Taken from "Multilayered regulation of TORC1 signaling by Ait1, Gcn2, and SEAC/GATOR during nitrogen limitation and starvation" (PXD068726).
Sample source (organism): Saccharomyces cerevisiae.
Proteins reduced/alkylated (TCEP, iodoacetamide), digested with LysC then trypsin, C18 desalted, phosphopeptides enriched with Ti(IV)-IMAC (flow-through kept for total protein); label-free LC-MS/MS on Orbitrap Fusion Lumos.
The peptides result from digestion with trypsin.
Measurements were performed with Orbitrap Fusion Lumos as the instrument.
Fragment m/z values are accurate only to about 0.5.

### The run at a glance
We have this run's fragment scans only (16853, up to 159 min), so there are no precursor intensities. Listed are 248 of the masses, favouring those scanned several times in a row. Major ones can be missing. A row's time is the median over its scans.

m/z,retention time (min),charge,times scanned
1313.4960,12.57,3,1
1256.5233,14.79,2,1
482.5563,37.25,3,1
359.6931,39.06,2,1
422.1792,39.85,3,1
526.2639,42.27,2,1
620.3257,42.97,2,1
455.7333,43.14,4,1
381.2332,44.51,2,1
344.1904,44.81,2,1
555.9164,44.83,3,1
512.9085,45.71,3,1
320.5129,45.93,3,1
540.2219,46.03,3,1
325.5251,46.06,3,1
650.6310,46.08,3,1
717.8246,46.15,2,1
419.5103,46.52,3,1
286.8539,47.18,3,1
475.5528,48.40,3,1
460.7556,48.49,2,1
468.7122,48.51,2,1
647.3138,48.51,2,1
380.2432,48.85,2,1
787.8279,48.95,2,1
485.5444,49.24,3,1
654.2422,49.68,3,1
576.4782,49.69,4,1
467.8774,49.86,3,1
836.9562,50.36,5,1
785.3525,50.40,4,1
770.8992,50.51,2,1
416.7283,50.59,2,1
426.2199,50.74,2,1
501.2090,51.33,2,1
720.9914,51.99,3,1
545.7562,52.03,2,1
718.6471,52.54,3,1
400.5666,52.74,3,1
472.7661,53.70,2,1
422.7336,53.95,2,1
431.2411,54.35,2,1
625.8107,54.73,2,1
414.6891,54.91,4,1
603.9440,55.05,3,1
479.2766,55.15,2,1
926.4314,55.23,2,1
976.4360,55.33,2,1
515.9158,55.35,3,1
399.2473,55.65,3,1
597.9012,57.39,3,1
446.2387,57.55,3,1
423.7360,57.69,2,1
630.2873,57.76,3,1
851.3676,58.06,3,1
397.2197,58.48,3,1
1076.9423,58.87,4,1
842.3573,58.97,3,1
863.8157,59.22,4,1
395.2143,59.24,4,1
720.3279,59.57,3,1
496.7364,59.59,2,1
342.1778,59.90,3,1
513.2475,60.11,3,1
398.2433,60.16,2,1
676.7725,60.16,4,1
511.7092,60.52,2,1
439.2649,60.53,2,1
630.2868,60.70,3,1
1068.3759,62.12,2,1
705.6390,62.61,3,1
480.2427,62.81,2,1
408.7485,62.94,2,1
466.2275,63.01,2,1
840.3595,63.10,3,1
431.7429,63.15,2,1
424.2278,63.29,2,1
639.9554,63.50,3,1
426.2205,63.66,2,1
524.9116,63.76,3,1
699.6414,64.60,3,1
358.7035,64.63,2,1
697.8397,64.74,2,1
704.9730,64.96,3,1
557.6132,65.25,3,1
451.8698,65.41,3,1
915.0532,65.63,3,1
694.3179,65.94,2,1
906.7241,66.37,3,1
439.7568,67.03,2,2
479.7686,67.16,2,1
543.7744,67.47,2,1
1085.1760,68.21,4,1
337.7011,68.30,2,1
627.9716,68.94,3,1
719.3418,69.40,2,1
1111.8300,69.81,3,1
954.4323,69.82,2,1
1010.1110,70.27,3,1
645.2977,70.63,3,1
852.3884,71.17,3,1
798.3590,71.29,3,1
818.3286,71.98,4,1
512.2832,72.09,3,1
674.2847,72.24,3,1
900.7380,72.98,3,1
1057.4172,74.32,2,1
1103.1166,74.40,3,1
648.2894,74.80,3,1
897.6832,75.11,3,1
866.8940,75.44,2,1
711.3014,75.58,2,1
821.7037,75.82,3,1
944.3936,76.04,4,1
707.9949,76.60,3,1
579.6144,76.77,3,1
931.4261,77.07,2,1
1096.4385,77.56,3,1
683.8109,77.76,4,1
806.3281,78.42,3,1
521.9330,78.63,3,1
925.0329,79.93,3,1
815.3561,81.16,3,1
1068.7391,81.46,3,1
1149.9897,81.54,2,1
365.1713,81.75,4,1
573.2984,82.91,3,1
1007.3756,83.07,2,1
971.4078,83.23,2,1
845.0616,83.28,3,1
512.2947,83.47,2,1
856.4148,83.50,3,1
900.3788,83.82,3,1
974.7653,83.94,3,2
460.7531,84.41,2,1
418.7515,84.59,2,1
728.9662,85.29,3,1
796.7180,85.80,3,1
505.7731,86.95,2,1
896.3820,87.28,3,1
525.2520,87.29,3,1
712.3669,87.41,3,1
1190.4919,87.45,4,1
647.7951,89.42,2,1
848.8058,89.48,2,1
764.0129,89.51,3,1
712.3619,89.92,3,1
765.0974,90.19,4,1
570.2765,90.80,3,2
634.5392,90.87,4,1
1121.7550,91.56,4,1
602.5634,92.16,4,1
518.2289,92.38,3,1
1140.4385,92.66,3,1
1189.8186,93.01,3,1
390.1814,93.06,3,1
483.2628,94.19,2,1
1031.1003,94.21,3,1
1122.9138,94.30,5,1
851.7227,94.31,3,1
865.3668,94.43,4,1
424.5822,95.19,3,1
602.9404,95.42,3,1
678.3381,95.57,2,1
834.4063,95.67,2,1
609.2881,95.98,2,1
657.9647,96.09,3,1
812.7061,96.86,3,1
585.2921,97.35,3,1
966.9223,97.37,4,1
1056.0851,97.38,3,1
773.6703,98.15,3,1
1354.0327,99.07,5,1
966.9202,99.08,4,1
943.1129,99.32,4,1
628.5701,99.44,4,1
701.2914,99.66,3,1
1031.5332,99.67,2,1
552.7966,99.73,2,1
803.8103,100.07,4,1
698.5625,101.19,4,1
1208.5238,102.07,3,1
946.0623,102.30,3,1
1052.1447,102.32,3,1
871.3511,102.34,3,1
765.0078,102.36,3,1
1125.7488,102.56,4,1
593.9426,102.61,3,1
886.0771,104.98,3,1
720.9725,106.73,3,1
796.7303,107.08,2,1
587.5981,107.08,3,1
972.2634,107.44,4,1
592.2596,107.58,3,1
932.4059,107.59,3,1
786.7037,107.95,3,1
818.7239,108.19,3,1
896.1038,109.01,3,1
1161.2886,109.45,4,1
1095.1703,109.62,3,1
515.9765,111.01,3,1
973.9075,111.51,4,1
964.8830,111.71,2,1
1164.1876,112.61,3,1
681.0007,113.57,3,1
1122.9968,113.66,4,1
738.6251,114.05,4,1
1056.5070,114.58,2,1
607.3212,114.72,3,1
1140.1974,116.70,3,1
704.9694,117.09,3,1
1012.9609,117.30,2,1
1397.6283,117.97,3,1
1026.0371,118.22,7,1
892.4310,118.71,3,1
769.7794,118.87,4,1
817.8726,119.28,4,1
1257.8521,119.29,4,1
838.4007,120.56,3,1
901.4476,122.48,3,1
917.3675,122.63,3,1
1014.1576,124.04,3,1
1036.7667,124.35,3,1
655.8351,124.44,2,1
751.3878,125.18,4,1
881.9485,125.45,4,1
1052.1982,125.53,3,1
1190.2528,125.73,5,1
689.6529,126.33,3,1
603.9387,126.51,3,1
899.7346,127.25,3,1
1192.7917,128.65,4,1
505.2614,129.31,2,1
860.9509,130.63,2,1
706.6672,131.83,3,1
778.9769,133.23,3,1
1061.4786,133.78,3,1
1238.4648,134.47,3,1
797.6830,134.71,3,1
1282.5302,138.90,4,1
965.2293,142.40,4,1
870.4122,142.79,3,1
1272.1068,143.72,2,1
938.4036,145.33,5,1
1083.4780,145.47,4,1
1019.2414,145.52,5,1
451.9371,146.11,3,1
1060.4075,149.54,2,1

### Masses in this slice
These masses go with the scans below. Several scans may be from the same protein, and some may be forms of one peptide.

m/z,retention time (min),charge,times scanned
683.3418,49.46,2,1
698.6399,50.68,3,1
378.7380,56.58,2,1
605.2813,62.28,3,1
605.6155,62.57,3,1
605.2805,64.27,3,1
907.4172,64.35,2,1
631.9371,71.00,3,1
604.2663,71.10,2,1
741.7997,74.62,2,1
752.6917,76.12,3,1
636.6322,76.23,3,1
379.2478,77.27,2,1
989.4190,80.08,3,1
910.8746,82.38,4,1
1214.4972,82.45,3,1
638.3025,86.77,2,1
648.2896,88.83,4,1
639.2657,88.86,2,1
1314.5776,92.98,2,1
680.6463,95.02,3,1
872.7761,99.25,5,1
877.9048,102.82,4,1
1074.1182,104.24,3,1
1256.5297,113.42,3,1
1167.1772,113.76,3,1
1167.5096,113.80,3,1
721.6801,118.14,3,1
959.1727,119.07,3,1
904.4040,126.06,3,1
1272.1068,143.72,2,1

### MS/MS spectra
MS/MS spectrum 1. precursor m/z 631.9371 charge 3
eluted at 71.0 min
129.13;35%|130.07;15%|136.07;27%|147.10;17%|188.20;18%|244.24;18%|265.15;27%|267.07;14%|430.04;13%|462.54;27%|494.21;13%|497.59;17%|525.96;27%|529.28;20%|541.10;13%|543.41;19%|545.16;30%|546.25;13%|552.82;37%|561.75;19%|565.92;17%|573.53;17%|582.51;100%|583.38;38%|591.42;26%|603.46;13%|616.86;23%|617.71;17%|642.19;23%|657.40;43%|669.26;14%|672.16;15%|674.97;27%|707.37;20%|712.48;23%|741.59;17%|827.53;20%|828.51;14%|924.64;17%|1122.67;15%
Match: NT(+79.97)SYQES(+79.97)PGLQERPK, probability 65%; or NTS(+79.97)YQES(+79.97)PGLQERPK, probability 30%
Assignments, taking the likeliest candidate: {"y1-H2O": 129.13, "imm Y": 136.07, "y1": 147.10, "y2": 244.24, "y9-H3PO4++": 497.59, "y4": 529.28, "y5": 657.40, "y11++": 674.97, "y12-H3PO4++": 707.37, "y7": 827.53, "y7 isotope": 828.51, "y8": 924.64, "y10-H3PO4": 1122.67}

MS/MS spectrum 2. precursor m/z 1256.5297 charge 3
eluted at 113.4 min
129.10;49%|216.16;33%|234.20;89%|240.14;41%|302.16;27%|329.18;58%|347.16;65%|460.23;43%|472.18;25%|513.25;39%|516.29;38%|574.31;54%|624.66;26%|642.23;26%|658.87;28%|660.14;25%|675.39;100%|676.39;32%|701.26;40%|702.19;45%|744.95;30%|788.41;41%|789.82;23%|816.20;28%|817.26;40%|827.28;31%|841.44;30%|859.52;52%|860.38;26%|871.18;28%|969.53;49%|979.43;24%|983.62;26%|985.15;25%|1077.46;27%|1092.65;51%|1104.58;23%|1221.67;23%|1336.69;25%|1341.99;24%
Match: KEEEGKDYIEDN(+0.98)DDEGVEGDS(+79.97)DDDEAITNLISK, probability 65%; or KEEEGKDYIEDNDDEGVEGDS(+79.97)DDDEAITNLISK as its M+1 isotope, probability 25%
Assignments, taking the likeliest candidate: {"y1-H2O": 129.10, "y2": 234.20, "b2-H2O": 240.14, "y3-H2O": 329.18, "y3": 347.16, "y4": 460.23, "b4": 516.29, "y5": 574.31, "y6": 675.39, "y6 isotope": 676.39, "b6": 701.26, "y7": 788.41, "b7": 816.20, "y8-H2O or b14++": 841.44, "y8": 859.52, "y8 isotope": 860.38, "b8": 979.43, "b17++": 983.62, "b10": 1221.67, "b11": 1336.69, "b24-H3PO4++": 1341.99}

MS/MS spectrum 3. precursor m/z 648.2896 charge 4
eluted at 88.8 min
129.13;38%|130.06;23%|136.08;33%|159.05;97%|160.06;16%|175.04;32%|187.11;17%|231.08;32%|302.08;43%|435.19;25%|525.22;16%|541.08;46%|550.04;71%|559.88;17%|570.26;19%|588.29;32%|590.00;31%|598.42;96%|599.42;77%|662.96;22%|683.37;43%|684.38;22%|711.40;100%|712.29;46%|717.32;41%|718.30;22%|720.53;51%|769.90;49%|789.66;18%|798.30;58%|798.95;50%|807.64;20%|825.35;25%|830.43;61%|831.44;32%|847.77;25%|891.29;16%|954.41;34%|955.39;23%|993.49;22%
Match: RDYYLWGVDEDSQRS(+79.97)DVNHR, probability 60%; or RDYYLWGVDEDS(+79.97)QRSDVNHR, probability 40%
Assignments, taking the likeliest candidate: {"a1": 129.13, "imm Y": 136.08, "imm W": 159.05, "y1": 175.04, "b3": 435.19, "y4": 525.22, "a4": 570.26, "y9++": 590.00, "b4 or y10-H3PO4++": 598.42, "y11-H3PO4++": 662.96, "b5": 711.40, "b5 isotope": 712.29, "y12-H3PO4++": 720.53, "y14++": 847.77, "y15-H3PO4++": 891.29, "b7": 954.41, "b7 isotope": 955.39, "y8-H3PO4": 993.49}

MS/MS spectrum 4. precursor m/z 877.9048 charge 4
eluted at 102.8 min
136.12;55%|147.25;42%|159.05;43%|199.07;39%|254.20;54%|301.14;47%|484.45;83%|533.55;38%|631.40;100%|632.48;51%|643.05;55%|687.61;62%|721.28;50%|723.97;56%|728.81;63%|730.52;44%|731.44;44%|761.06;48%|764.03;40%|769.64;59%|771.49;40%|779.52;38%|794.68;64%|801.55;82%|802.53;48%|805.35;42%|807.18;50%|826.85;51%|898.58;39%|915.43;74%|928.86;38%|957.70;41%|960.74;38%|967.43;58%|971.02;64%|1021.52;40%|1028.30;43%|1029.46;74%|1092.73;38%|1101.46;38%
Match: RPSQDGRST(+79.97)PVLYNC(+57.02)ENEYSC(+57.02)INGIQELK as its M+1 isotope, probability 30%; or RPS(+79.97)QDGRSTPVLYNC(+57.02)ENEYSC(+57.02)INGIQELK as its M+1 isotope, probability 25%; or RPSQDGRS(+79.97)TPVLYNC(+57.02)ENEYSC(+57.02)INGIQELK as its M+1 isotope, probability 10%; or RPSQDGRSTPVLY(+79.97)NC(+57.02)ENEYSC(+57.02)INGIQELK as its M+1 isotope, probability 10%
Assignments, taking the likeliest candidate: {"imm Y": 136.12, "y1": 147.25, "b2": 254.20, "b9-H3PO4++": 484.45, "b9++": 533.55, "b11++": 631.40, "y6": 687.61, "b13++": 769.64, "y7": 801.55, "y7 isotope": 802.53, "b14++": 826.85, "y15++": 928.86, "b16++": 971.02, "b17++": 1028.30, "b18++": 1092.73}

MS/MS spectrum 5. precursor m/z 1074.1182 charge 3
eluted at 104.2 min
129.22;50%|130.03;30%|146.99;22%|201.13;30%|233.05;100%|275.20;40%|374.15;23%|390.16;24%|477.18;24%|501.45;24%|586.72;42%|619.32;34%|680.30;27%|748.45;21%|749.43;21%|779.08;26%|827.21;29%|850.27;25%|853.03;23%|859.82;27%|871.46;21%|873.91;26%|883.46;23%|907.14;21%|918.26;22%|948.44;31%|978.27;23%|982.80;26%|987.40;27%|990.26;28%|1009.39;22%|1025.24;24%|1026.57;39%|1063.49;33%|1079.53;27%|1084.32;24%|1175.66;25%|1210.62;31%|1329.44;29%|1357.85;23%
Match: no reliable match

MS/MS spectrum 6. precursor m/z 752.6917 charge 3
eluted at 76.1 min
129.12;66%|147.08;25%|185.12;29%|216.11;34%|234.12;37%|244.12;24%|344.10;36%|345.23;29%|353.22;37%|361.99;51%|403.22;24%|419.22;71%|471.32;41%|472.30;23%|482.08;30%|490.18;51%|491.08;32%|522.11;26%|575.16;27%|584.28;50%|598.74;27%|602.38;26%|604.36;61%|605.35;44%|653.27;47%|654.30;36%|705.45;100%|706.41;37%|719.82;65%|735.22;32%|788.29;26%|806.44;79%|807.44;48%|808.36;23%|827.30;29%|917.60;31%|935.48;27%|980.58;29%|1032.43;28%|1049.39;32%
Match: KTAGLLS(+79.97)PTEENETTNAGQSK, probability 95%
Assignments: {"y1-H2O": 129.12, "y1": 147.08, "y2": 234.12, "y7++": 353.22, "y3": 361.99, "y4": 419.22, "b5": 471.32, "y5": 490.18, "b6": 584.28, "y6 or b11++": 604.36, "y7": 705.45, "y7 isotope": 706.41, "parent-H3PO4+++": 719.82, "y8-H2O or y15-H3PO4++": 788.29, "y8": 806.44, "y8 isotope": 807.44, "b15++": 827.30, "y9": 935.48, "b10-H3PO4": 980.58, "y10-NH3": 1032.43, "y10": 1049.39}

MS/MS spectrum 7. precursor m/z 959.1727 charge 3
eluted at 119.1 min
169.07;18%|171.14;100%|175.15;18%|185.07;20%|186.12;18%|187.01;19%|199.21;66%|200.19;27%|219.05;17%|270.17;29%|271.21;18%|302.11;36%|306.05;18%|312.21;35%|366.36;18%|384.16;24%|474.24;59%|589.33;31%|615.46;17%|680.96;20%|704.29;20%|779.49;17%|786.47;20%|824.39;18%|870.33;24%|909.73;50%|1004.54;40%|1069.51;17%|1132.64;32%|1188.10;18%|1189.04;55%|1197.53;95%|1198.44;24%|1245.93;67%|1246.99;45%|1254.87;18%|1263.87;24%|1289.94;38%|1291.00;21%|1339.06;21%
Match: VVANPTLSLRSS(+79.97)PVQLQSNVDDSVLR as its M+1 isotope, probability 60%; or VVANPTLSLRS(+79.97)SPVQLQSNVDDSVLR as its M+1 isotope, probability 15%; or VVANPTLS(+79.97)LRSSPVQLQSNVDDSVLR as its M+1 isotope, probability 10%
Assignments, taking the likeliest candidate: {"a2": 171.14, "y1": 175.15, "b2": 199.21, "b3": 270.17, "b4-H2O": 366.36, "b4": 384.16, "y4": 474.24, "y5": 589.33, "y6": 704.29, "y7-NH3": 786.47, "y9": 1004.54, "y10": 1132.64, "y21++": 1197.53, "y22++ or y11": 1245.93, "y24-H3PO4++": 1289.94, "y24++ or y25-H3PO4++": 1339.06}

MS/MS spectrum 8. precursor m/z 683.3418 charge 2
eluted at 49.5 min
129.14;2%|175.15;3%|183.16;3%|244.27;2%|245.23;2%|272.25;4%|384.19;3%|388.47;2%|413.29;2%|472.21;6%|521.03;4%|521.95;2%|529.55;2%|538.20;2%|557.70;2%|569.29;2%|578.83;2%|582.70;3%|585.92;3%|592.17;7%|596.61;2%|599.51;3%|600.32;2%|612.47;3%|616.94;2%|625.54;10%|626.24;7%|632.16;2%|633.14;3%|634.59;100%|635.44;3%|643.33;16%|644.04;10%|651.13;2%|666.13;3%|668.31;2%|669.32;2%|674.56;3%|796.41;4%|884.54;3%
Match: LNRTNS(+79.97)QPLSR, probability 90%; or LNRT(+79.97)NSQPLSR, probability 5%
Assignments, taking the likeliest candidate: {"y1": 175.15, "y2-H2O": 244.27, "y4": 472.21, "b5": 599.51, "parent-H3PO4++": 634.59, "b6-H3PO4": 668.31, "y6-H3PO4": 669.32, "b7-H3PO4": 796.41, "y8-H3PO4": 884.54}

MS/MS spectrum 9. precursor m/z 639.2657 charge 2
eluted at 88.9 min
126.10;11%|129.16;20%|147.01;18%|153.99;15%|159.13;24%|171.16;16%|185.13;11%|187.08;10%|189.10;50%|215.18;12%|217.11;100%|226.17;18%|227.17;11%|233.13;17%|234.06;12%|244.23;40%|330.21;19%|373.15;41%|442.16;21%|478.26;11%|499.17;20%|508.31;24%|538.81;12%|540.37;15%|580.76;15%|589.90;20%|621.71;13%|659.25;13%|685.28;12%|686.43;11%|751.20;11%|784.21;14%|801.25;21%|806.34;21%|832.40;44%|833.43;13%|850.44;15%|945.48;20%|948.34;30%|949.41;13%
Match: SEIFC(+57.02)TS(+79.97)PEK, probability 98%
Assignments: {"y1-H2O": 129.16, "y1": 147.01, "a2": 189.10, "b2": 217.11, "b3": 330.21, "y3": 373.15, "y4-H3PO4": 442.16, "y6-NH3": 784.21, "y6": 801.25, "y7-H3PO4": 850.44, "y7": 948.34, "y7 isotope": 949.41}

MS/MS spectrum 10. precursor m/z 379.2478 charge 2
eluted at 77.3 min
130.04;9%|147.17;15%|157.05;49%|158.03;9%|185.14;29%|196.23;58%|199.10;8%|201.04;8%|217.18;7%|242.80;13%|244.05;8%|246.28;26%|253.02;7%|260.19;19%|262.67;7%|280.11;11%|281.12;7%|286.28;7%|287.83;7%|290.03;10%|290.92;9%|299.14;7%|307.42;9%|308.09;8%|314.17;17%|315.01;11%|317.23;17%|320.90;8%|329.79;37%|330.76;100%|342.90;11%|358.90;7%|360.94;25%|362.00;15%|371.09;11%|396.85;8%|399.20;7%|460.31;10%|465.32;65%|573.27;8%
Match: SLISPLK, probability 20%; or LSLISPK, probability 10%
Assignments, taking the likeliest candidate: {"y1-NH3": 130.04, "y1": 147.17, "b2": 201.04, "y2": 260.19, "a3": 286.28, "b3": 314.17}

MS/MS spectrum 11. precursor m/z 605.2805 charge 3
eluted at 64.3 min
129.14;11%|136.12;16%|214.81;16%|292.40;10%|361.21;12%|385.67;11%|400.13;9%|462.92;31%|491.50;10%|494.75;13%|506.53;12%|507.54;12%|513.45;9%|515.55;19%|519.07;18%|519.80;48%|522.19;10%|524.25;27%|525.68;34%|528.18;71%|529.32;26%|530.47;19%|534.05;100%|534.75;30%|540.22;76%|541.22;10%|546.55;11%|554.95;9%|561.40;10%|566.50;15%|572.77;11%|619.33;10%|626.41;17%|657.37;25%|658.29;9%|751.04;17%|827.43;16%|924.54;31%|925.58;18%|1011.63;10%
Match: NTS(+79.97)YQESPGLQERPK, probability 40%; or NT(+79.97)SYQESPGLQERPK, probability 20%; or NTSYQES(+79.97)PGLQERPK, probability 20%; or NTSY(+79.97)QESPGLQERPK, probability 15%
Assignments, taking the likeliest candidate: {"y1-H2O": 129.14, "imm Y": 136.12, "y6++": 385.67, "y3": 400.13, "y8++": 462.92, "y9++": 506.53, "b4-H2O": 528.18, "y13+++": 534.05, "y14-H3PO4+++": 534.75, "parent-H3PO4+++": 572.77, "y5": 657.37, "y5 isotope": 658.29, "y13-H3PO4++": 751.04, "y7": 827.43, "y8": 924.54, "y8 isotope": 925.58, "y9": 1011.63}

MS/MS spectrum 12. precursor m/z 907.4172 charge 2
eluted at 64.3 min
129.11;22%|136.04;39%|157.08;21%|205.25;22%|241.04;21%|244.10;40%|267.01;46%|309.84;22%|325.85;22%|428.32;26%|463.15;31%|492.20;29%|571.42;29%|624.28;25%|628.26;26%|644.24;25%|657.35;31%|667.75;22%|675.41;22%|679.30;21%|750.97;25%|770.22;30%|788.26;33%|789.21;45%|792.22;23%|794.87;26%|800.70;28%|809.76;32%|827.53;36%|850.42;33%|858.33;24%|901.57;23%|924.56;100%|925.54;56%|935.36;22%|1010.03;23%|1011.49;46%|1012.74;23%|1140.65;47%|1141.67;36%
Match: NTS(+79.97)YQESPGLQERPK, probability 60%; or NT(+79.97)SYQESPGLQERPK, probability 35%
Assignments, taking the likeliest candidate: {"y1-H2O": 129.11, "imm Y": 136.04, "y2": 244.10, "y8++": 463.15, "y5": 657.35, "y13-H3PO4++": 750.97, "y6": 770.22, "b7-H3PO4": 792.22, "y7": 827.53, "y14++": 850.42, "parent-H3PO4++": 858.33, "y8": 924.56, "y8 isotope": 925.54, "y9": 1011.49, "y10": 1140.65, "y10 isotope": 1141.67}

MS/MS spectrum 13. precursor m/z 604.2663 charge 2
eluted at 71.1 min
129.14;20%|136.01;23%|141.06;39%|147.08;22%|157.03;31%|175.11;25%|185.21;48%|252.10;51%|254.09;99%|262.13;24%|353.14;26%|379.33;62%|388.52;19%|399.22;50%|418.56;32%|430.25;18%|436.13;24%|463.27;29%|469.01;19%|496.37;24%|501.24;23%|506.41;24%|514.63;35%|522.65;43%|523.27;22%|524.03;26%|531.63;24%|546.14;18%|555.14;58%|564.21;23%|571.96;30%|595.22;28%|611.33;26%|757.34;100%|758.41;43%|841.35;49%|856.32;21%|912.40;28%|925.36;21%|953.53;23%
Match: SPS(+79.97)VPNFHDK, probability 98%
Assignments: {"y1-H2O": 129.14, "y1": 147.08, "a2": 157.03, "b2": 185.21, "b3-H3PO4": 254.09, "y2": 262.13, "b4-H3PO4": 353.14, "y6++": 379.33, "y3": 399.22, "y8-H3PO4++": 463.27, "y4": 546.14, "parent-H3PO4++": 555.14, "b6-H3PO4": 564.21, "parent-H2O++": 595.22, "y6": 757.34, "y6 isotope": 758.41, "y7": 856.32, "y8-H3PO4": 925.36}

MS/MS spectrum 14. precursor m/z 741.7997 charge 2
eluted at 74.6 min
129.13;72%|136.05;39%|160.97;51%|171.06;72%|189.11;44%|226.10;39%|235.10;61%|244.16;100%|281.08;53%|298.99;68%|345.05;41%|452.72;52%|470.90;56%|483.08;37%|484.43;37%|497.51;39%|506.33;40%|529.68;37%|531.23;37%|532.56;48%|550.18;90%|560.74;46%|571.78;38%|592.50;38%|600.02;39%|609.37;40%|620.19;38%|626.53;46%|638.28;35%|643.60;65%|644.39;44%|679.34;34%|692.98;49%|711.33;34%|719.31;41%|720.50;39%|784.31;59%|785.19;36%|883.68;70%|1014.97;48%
Match: TSSAS(+79.97)S(+79.97)ASLEGTPK, probability 25%; or TSSAS(+79.97)SAS(+79.97)LEGTPK, probability 20%; or TS(+79.97)S(+79.97)ASSASLEGTPK, probability 10%; or T(+79.97)SS(+79.97)ASSASLEGTPK, probability 5%
Assignments, taking the likeliest candidate: {"y1-H2O": 129.13, "a2": 160.97, "b2-H2O": 171.06, "b2": 189.11, "y2-H2O": 226.10, "y2": 244.16, "y3": 345.05, "y5": 531.23, "parent-H3PO4++": 692.98}

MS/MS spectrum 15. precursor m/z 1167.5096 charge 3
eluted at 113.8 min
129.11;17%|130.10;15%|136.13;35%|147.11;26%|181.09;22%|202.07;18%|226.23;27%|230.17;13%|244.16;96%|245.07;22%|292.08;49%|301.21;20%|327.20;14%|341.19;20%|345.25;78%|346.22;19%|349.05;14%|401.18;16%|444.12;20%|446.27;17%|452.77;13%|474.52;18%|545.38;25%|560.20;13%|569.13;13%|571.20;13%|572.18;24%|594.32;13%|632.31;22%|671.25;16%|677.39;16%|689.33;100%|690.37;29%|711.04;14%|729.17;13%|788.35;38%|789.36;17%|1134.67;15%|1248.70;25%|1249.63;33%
Match: YQLSNANSTMVENDENDDINS(+79.97)NYVGSTVTPK as its M+1 isotope, probability 55%; or YQLSNANS(+79.97)TMVENDENDDINSNYVGSTVTPK as its M+1 isotope, probability 15%; or YQLSNANST(+79.97)MVENDENDDINSNYVGSTVTPK as its M+1 isotope, probability 10%; or YQLS(+79.97)NANSTMVENDENDDINSNYVGSTVTPK as its M+1 isotope, probability 5%
Assignments, taking the likeliest candidate: {"y1-H2O": 129.11, "imm Y": 136.13, "y1": 147.11, "y2": 244.16, "b2": 292.08, "y3-H2O": 327.20, "y3": 345.25, "y4": 444.12, "y5": 545.38, "y6": 632.31, "y7-H2O": 671.25, "b6": 677.39, "y7": 689.33, "y7 isotope": 690.37, "y8": 788.35, "y8 isotope": 789.36}

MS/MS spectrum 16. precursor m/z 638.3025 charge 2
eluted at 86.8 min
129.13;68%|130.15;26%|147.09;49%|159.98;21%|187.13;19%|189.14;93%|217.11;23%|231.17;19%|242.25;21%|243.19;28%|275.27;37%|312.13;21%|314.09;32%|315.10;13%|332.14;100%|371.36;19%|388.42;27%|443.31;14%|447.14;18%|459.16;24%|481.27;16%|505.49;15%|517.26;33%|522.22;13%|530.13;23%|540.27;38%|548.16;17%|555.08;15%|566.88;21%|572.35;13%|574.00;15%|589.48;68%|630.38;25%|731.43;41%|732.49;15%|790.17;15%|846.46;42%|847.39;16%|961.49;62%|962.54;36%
Match: S(+79.97)FDDTIELKK, probability 99%
Assignments: {"y1-H2O": 129.13, "y1": 147.09, "b2-H3PO4": 217.11, "y2": 275.27, "b3-H3PO4": 332.14, "b4-H3PO4": 447.14, "y8++": 481.27, "y4": 517.26, "b5-H3PO4": 548.16, "parent-H3PO4++": 589.48, "y5": 630.38, "y6": 731.43, "y6 isotope": 732.49, "y7": 846.46, "y7 isotope": 847.39, "y8": 961.49, "y8 isotope": 962.54}

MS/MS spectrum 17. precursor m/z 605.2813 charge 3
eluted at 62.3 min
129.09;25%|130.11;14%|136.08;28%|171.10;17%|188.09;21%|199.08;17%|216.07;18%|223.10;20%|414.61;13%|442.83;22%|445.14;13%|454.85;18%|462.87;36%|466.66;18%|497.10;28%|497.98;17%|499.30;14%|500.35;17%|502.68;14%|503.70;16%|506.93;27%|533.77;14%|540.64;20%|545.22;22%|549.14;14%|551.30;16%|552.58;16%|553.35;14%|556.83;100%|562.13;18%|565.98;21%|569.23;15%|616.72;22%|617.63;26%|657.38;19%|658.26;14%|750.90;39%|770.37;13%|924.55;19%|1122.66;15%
Match: NTSYQES(+79.97)PGLQERPK, probability 95%
Assignments: {"y1-H2O": 129.09, "imm Y": 136.08, "a2": 188.09, "b2-NH3": 199.08, "b2": 216.07, "y7++": 414.61, "b8-H3PO4++": 445.14, "y8++": 462.87, "y13+++": 533.77, "y5": 657.38, "y13-H3PO4++": 750.90, "y6": 770.37, "y8": 924.55, "y10-H3PO4": 1122.66}

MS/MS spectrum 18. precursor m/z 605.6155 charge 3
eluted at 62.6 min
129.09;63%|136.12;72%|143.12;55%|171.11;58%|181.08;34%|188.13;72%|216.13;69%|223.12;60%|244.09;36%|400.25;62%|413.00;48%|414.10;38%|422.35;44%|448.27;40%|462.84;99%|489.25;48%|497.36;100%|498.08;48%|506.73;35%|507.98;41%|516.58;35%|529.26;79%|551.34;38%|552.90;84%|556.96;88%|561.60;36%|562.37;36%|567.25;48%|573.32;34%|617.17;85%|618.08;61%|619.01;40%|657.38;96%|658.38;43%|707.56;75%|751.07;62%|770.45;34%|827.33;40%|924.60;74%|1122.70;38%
Match: NTSYQES(+79.97)PGLQERPK as its M+1 isotope, probability 90%; or NTS(+79.97)YQESPGLQERPK as its M+1 isotope, probability 10%
Assignments, taking the likeliest candidate: {"y1-H2O": 129.09, "imm Y": 136.12, "a2": 188.13, "b2": 216.13, "y2": 244.09, "y3": 400.25, "y8++": 462.84, "y4": 529.26, "y5": 657.38, "y5 isotope": 658.38, "y12-H3PO4++ or b12++": 707.56, "y13-H3PO4++": 751.07, "y6": 770.45, "y8": 924.60}

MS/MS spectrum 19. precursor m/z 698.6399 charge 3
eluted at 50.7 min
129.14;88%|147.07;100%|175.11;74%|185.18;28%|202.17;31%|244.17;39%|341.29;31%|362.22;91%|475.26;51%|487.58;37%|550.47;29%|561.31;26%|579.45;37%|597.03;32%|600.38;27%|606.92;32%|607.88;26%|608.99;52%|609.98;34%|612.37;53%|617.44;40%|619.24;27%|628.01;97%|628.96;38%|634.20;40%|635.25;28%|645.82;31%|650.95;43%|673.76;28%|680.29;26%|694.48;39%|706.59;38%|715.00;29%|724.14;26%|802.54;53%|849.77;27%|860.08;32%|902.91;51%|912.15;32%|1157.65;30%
Match: SSSNSSSS(+79.97)GHQNEIHIGASK, probability 50%; or SSSNSSS(+79.97)SGHQNEIHIGASK, probability 25%; or SSSNSS(+79.97)SSGHQNEIHIGASK, probability 10%; or SSSNS(+79.97)SSSGHQNEIHIGASK, probability 5%
Assignments, taking the likeliest candidate: {"y1-H2O": 129.14, "y1 or a2": 147.07, "b2": 175.11, "y4": 362.22, "y5": 475.26, "y6": 612.37, "y11++": 617.44, "b7-H2O": 619.24, "y12++": 645.82, "y13-H3PO4++": 680.29, "y14-H3PO4++": 724.14, "y16++": 860.08}

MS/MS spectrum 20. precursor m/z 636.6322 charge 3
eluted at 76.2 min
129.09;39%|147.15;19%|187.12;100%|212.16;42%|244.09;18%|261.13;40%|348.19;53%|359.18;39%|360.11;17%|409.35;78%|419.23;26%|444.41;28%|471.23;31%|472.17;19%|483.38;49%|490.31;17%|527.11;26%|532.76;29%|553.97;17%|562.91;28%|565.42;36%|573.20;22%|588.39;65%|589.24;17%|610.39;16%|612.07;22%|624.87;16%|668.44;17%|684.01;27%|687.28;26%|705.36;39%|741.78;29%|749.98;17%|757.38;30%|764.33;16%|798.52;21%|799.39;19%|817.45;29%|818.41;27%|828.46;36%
Match: DVPNFIHST(+79.97)PRENSSK, probability 55%; or DVPNFIHS(+79.97)TPRENSSK, probability 25%; or DVPNFIHSTPRENSS(+79.97)K, probability 5%
Assignments, taking the likeliest candidate: {"y1-H2O": 129.09, "y1": 147.15, "a2": 187.12, "y7++": 409.35, "y10-H3PO4++": 562.91, "y14+++": 565.42, "b5": 573.20, "y10++": 612.07, "y11++ or b6-H2O": 668.44, "y12++": 741.78, "y13-H3PO4++": 749.98, "y7": 817.45}

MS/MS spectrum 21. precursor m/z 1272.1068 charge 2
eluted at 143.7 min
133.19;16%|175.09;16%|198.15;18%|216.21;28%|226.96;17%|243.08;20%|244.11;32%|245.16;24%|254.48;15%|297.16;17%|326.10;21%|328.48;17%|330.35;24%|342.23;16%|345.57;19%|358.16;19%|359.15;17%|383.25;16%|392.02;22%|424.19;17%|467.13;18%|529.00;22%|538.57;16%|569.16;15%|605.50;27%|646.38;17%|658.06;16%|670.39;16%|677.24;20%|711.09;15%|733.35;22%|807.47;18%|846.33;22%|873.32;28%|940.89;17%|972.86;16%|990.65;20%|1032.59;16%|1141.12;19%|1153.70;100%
Match: NTNPFINTFSSS(+79.97)PPILSQEVDR, probability 65%; or NTNPFINTFS(+79.97)SSPPILSQEVDR, probability 10%; or NTNPFINTFSS(+79.97)SPPILSQEVDR, probability 10%; or NTNPFINT(+79.97)FSSSPPILSQEVDR, probability 5%
Assignments, taking the likeliest candidate: {"y1": 175.09, "b2-H2O": 198.15, "b2": 216.21, "b3": 330.35, "y5": 646.38, "b6-NH3": 670.39, "y6": 733.35, "y7": 846.33, "b9-NH3": 1032.59, "y10": 1153.70}

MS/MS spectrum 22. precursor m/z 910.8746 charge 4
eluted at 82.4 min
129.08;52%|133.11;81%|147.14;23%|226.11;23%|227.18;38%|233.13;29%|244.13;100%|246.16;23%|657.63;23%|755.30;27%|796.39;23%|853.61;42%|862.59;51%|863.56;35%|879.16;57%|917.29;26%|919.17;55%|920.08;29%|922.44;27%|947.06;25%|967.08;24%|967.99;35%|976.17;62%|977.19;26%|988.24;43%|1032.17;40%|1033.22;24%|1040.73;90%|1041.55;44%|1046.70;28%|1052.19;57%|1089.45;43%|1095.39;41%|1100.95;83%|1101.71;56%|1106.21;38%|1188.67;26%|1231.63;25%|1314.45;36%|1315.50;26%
Match: DQYEQDHEDATMENLS(+79.97)LNDRDGGGDNHEEVK, probability 90%
Assignments: {"y1-H2O": 129.08, "y1": 147.14, "b2-H2O": 226.11, "b2": 244.13, "y2": 246.16, "y6": 755.30, "y16-H3PO4++": 862.59, "y17-H3PO4++": 919.17, "y17++": 967.99, "y18-H3PO4++": 976.17, "b27+++": 1046.70, "y19++": 1089.45, "y20-H3PO4++": 1106.21, "b10": 1231.63, "b11-H2O or y24-H3PO4++": 1314.45}

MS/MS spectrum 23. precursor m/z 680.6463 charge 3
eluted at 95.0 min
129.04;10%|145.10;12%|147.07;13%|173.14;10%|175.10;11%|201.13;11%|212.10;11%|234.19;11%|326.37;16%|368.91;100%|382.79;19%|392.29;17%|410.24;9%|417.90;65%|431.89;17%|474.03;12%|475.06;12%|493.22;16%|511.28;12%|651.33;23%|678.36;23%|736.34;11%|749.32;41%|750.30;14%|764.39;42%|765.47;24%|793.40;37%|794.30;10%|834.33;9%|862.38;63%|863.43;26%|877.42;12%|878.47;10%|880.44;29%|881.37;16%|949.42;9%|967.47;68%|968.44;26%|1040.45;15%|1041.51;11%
Match: unknown

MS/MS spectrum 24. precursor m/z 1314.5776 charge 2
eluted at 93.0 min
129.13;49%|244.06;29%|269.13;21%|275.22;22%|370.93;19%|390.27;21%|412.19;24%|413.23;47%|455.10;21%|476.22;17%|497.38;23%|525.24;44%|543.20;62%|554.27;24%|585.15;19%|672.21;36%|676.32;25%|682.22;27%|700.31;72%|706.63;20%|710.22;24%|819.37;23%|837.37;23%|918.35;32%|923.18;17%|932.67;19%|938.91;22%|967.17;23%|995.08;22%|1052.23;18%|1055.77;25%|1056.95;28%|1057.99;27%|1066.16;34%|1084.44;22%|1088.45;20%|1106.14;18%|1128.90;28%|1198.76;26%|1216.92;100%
Match: WDKIELS(+79.97)DDS(+79.97)DVEVHPNVDKK, probability 90%
Assignments: {"y1-H2O": 129.13, "y2": 275.22, "y3": 390.27, "b3-H2O": 412.19, "b3-NH3": 413.23, "b4-H2O": 525.24, "b4": 543.20, "y5-H2O": 585.15, "b5": 672.21, "y6-H2O": 682.22, "y6": 700.31, "y7-H2O": 819.37, "y7": 837.37, "y8-H2O": 918.35, "b9-H3PO4": 1084.44}

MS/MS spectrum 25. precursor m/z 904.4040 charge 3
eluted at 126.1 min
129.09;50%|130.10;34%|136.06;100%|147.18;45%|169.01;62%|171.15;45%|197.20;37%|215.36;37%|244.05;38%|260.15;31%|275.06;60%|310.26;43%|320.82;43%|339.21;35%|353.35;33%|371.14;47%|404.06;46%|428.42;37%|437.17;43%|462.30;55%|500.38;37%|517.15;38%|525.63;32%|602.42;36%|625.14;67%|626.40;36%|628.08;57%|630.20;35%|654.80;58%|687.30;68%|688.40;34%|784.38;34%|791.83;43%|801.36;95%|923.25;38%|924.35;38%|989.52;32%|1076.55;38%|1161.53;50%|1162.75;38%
Match: ST(+79.97)PVLYNC(+57.02)ENEYSC(+57.02)INGIQELK, probability 50%; or S(+79.97)TPVLYNC(+57.02)ENEYSC(+57.02)INGIQELK, probability 25%; or STPVLYNC(+57.02)ENEYS(+79.97)C(+57.02)INGIQELK, probability 5%; or STPVLYNC(+57.02)ENEY(+79.97)SC(+57.02)INGIQELK, probability 5%
Assignments, taking the likeliest candidate: {"imm Y": 136.06, "y1": 147.18, "y2": 260.15, "y4": 517.15, "y5": 630.20, "y6": 687.30, "y6 isotope": 688.40, "y13++": 784.38, "y7": 801.36, "y10": 1161.53}

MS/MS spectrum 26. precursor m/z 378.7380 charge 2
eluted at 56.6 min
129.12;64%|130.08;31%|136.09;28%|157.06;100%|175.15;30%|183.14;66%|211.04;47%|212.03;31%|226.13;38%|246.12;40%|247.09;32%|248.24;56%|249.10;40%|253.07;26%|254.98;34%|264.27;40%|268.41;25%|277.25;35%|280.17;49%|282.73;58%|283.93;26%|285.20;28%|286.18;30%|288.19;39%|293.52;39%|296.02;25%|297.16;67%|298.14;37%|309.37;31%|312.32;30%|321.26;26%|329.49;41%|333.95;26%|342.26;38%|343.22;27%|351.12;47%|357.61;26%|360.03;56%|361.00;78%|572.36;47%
Match: no reliable match

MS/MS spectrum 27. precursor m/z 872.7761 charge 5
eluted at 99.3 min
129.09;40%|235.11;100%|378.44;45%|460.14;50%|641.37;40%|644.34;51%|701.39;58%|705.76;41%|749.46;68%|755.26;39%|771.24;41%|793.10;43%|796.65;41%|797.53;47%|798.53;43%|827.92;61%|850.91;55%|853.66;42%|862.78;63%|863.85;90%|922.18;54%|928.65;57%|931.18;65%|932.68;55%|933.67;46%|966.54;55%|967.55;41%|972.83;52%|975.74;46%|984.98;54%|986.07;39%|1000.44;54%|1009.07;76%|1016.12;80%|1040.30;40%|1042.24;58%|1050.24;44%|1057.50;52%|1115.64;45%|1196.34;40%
Match: DFQS(+79.97)LKDQYEQDHEDATMENLSLNDRDGGGDNHEEVK as its M+1 isotope, probability 50%; or DFQSLKDQY(+79.97)EQDHEDATMENLSLNDRDGGGDNHEEVK as its M+1 isotope, probability 15%
Assignments, taking the likeliest candidate: {"y1-H2O": 129.09, "a2": 235.11, "b4-H3PO4": 460.14, "y5": 641.37, "b6-H3PO4": 701.39, "y6": 755.26, "b15-H3PO4++": 931.18, "b16-H3PO4++ or y26+++": 966.54, "y18++": 984.98, "b8": 1042.24, "b19++": 1196.34}

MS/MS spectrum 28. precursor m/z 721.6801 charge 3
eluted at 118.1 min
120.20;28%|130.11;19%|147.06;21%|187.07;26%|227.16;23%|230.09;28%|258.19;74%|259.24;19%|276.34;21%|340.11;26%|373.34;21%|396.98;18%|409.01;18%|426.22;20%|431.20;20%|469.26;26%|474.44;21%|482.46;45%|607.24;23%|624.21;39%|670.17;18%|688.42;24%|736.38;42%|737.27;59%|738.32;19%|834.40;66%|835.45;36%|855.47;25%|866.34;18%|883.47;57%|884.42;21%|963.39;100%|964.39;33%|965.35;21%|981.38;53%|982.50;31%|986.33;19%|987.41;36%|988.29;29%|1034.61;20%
Match: SRALGT(+79.97)PAFFAPELC(+57.02)STEK as its M+1 isotope, probability 90%; or S(+79.97)RALGTPAFFAPELC(+57.02)STEK as its M+1 isotope, probability 10%
Assignments, taking the likeliest candidate: {"y1": 147.06, "b2-NH3": 227.16, "y8++ or b9-H2O++": 482.46, "y5-NH3": 607.24, "y5": 624.21, "b8-H3PO4": 736.38, "y6": 737.27, "y6 isotope": 738.32, "b8": 834.40, "b8 isotope": 835.45, "y7": 866.34, "b9-H3PO4": 883.47, "b9-H3PO4 isotope": 884.42, "y8": 963.39, "y8 isotope": 964.39, "b9": 981.38, "b9 isotope": 982.50}

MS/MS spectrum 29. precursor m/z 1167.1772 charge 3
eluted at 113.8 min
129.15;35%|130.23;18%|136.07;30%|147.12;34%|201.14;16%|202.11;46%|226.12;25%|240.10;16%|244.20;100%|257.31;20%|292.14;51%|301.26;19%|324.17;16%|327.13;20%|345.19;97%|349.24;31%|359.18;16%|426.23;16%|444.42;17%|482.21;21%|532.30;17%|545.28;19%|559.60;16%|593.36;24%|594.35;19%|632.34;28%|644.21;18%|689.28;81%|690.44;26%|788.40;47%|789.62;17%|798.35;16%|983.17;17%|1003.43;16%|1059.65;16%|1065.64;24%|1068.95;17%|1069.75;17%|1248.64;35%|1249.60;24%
Match: YQLSNANSTMVENDENDDINS(+79.97)NYVGSTVTPK, probability 55%; or YQLS(+79.97)NANSTMVENDENDDINSNYVGSTVTPK, probability 15%; or YQLSNANS(+79.97)TMVENDENDDINSNYVGSTVTPK, probability 10%; or YQLSNANST(+79.97)MVENDENDDINSNYVGSTVTPK, probability 5%
Assignments, taking the likeliest candidate: {"y1-H2O": 129.15, "imm Y": 136.07, "y1": 147.12, "y2-H2O": 226.12, "y2": 244.20, "b2": 292.14, "y3-H2O": 327.13, "y3": 345.19, "y4-H2O": 426.23, "y4": 444.42, "y5": 545.28, "y6": 632.34, "y7": 689.28, "y7 isotope": 690.44, "y8": 788.40, "y10": 1065.64, "y12-H3PO4": 1248.64, "y12-H3PO4 isotope": 1249.60}

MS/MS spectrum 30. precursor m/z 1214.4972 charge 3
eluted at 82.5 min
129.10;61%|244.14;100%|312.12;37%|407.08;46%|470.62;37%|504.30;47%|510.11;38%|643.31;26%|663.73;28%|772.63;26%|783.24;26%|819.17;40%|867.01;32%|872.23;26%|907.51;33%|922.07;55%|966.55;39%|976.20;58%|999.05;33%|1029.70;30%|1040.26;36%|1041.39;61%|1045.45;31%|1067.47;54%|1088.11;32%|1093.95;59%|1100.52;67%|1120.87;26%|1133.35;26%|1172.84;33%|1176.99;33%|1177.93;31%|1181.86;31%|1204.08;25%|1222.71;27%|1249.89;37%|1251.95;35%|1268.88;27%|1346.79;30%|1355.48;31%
Match: DQYEQDHEDATMENLS(+79.97)LNDRDGGGDNHEEVK as its M+1 isotope, probability 50%; or DQYEQDHEDAT(+79.97)MENLSLNDRDGGGDNHEEVK as its M+1 isotope, probability 10%
Assignments, taking the likeliest candidate: {"y1-H2O": 129.10, "b2": 244.14, "b3": 407.08, "y4": 504.30, "y18-H3PO4++": 976.20, "y10": 1041.39, "b8": 1045.45, "y29+++": 1133.35, "parent-H3PO4+++": 1181.86, "b21-H3PO4++": 1251.95}

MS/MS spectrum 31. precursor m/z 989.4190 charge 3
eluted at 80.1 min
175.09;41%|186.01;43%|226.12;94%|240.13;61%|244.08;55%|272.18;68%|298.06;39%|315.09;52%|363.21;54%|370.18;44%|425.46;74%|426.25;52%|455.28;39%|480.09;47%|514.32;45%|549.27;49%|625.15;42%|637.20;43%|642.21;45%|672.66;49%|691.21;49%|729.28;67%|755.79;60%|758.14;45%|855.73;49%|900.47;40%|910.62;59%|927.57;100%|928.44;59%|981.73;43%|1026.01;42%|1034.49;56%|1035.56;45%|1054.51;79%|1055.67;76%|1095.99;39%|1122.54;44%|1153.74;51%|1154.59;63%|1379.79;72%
Match: ANEQASAQPTDEHTSPDIS(+79.97)IEDC(+57.02)NGAK as its M+1 isotope, probability 15%; or ANEQASAQPTDEHTS(+79.97)PDISIEDC(+57.02)NGAK as its M+1 isotope, probability 15%
Assignments, taking the likeliest candidate: {"b2": 186.01, "b3": 315.09, "b5": 514.32, "y5": 549.27, "b19-H3PO4++": 981.73, "b13": 1379.79}

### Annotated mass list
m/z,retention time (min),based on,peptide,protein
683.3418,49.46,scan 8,LNRTNS(+79.97)QPLSR (site uncertain),PIK1
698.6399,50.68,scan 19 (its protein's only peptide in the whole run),SSSNSSSS(+79.97)GHQNEIHIGASK (site uncertain),SNX41 (rests on one peptide)
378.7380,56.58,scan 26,not assigned,-
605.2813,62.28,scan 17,NTSYQES(+79.97)PGLQERPK,CNM67
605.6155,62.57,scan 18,NTSYQES(+79.97)PGLQERPK as its M+1 isotope (site uncertain),CNM67
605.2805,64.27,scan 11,NTS(+79.97)YQESPGLQERPK (site uncertain),CNM67
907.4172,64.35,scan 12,NTS(+79.97)YQESPGLQERPK (site uncertain),CNM67
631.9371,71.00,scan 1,NT(+79.97)SYQES(+79.97)PGLQERPK (site uncertain),CNM67
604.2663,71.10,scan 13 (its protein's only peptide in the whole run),SPS(+79.97)VPNFHDK,MSB3 (rests on one peptide)
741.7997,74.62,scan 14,TSSAS(+79.97)S(+79.97)ASLEGTPK (only a guess),"PIK1, if the peptide is right"
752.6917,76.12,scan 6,KTAGLLS(+79.97)PTEENETTNAGQSK,TFC7
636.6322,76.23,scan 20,DVPNFIHST(+79.97)PRENSSK (site uncertain),CNM67
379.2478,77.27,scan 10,SLISPLK (only a guess),-
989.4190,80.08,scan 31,ANEQASAQPTDEHTSPDIS(+79.97)IEDC(+57.02)NGAK as its M+1 isotope (only a guess),"CNM67, if the peptide is right"
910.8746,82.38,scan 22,DQYEQDHEDATMENLS(+79.97)LNDRDGGGDNHEEVK,CDC37
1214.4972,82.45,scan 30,DQYEQDHEDATMENLS(+79.97)LNDRDGGGDNHEEVK as its M+1 isotope (only a guess),"CDC37, if the peptide is right"
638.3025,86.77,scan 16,S(+79.97)FDDTIELKK,PIK1
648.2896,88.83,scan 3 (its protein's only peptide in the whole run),RDYYLWGVDEDSQRS(+79.97)DVNHR (site uncertain),MEP1 (rests on one peptide)
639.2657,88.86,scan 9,SEIFC(+57.02)TS(+79.97)PEK,GAC1
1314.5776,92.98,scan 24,WDKIELS(+79.97)DDS(+79.97)DVEVHPNVDKK,CDC37
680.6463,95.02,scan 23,not assigned,-
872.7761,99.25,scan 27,DFQS(+79.97)LKDQYEQDHEDATMENLSLNDRDGGGDNHEEVK as its M+1 isotope (only a guess),"CDC37, if the peptide is right"
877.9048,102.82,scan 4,RPSQDGRST(+79.97)PVLYNC(+57.02)ENEYSC(+57.02)INGIQELK as its M+1 isotope (only a guess),"DCS1, if the peptide is right"
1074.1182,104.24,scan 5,not assigned,-
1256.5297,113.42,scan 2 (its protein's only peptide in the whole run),KEEEGKDYIEDN(+0.98)DDEGVEGDS(+79.97)DDDEAITNLISK (uncertain),SPB1 (rests on one peptide)
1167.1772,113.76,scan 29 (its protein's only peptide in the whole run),YQLSNANSTMVENDENDDINS(+79.97)NYVGSTVTPK (site uncertain),SLM1 (rests on one peptide)
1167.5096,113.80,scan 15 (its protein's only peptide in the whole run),YQLSNANSTMVENDENDDINS(+79.97)NYVGSTVTPK as its M+1 isotope (site uncertain),SLM1 (rests on one peptide)
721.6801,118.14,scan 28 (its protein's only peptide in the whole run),SRALGT(+79.97)PAFFAPELC(+57.02)STEK as its M+1 isotope (site uncertain),TOS3 (rests on one peptide)
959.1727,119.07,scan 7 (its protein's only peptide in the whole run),VVANPTLSLRSS(+79.97)PVQLQSNVDDSVLR as its M+1 isotope (site uncertain),HOF1 (rests on one peptide)
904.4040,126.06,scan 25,ST(+79.97)PVLYNC(+57.02)ENEYSC(+57.02)INGIQELK (site uncertain),DCS1
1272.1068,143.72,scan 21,NTNPFINTFSSS(+79.97)PPILSQEVDR (site uncertain),GAC1

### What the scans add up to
- Scans 1, 11, 12, 17, 18 and 20: 2 peptides of Chaotic nuclear migration protein 67 (CNM67, P53865). These scans cover residues 83-97 and 113-128 of its 581 residues. Scan 31 may belong here too.
- Scans 8 and 16: 2 peptides of Phosphatidylinositol 4-kinase PIK1 (PIK1, P39104). These scans cover residues 10-19 and 391-401 of its 1066 residues. Scan 14 may belong here too.
- Scans 9 and 21: 2 peptides of Serine/threonine-protein phosphatase 1 regulatory subunit GAC1 (GAC1, P28006). These scans cover residues 60-69 and 769-790 of its 793 residues.
- Scans 22 and 24: 2 peptides of Hsp90 co-chaperone Cdc37 (CDC37, P06101). These scans cover residues 8-28 and 469-499 of its 506 residues. Scans 27 and 30 may belong here too.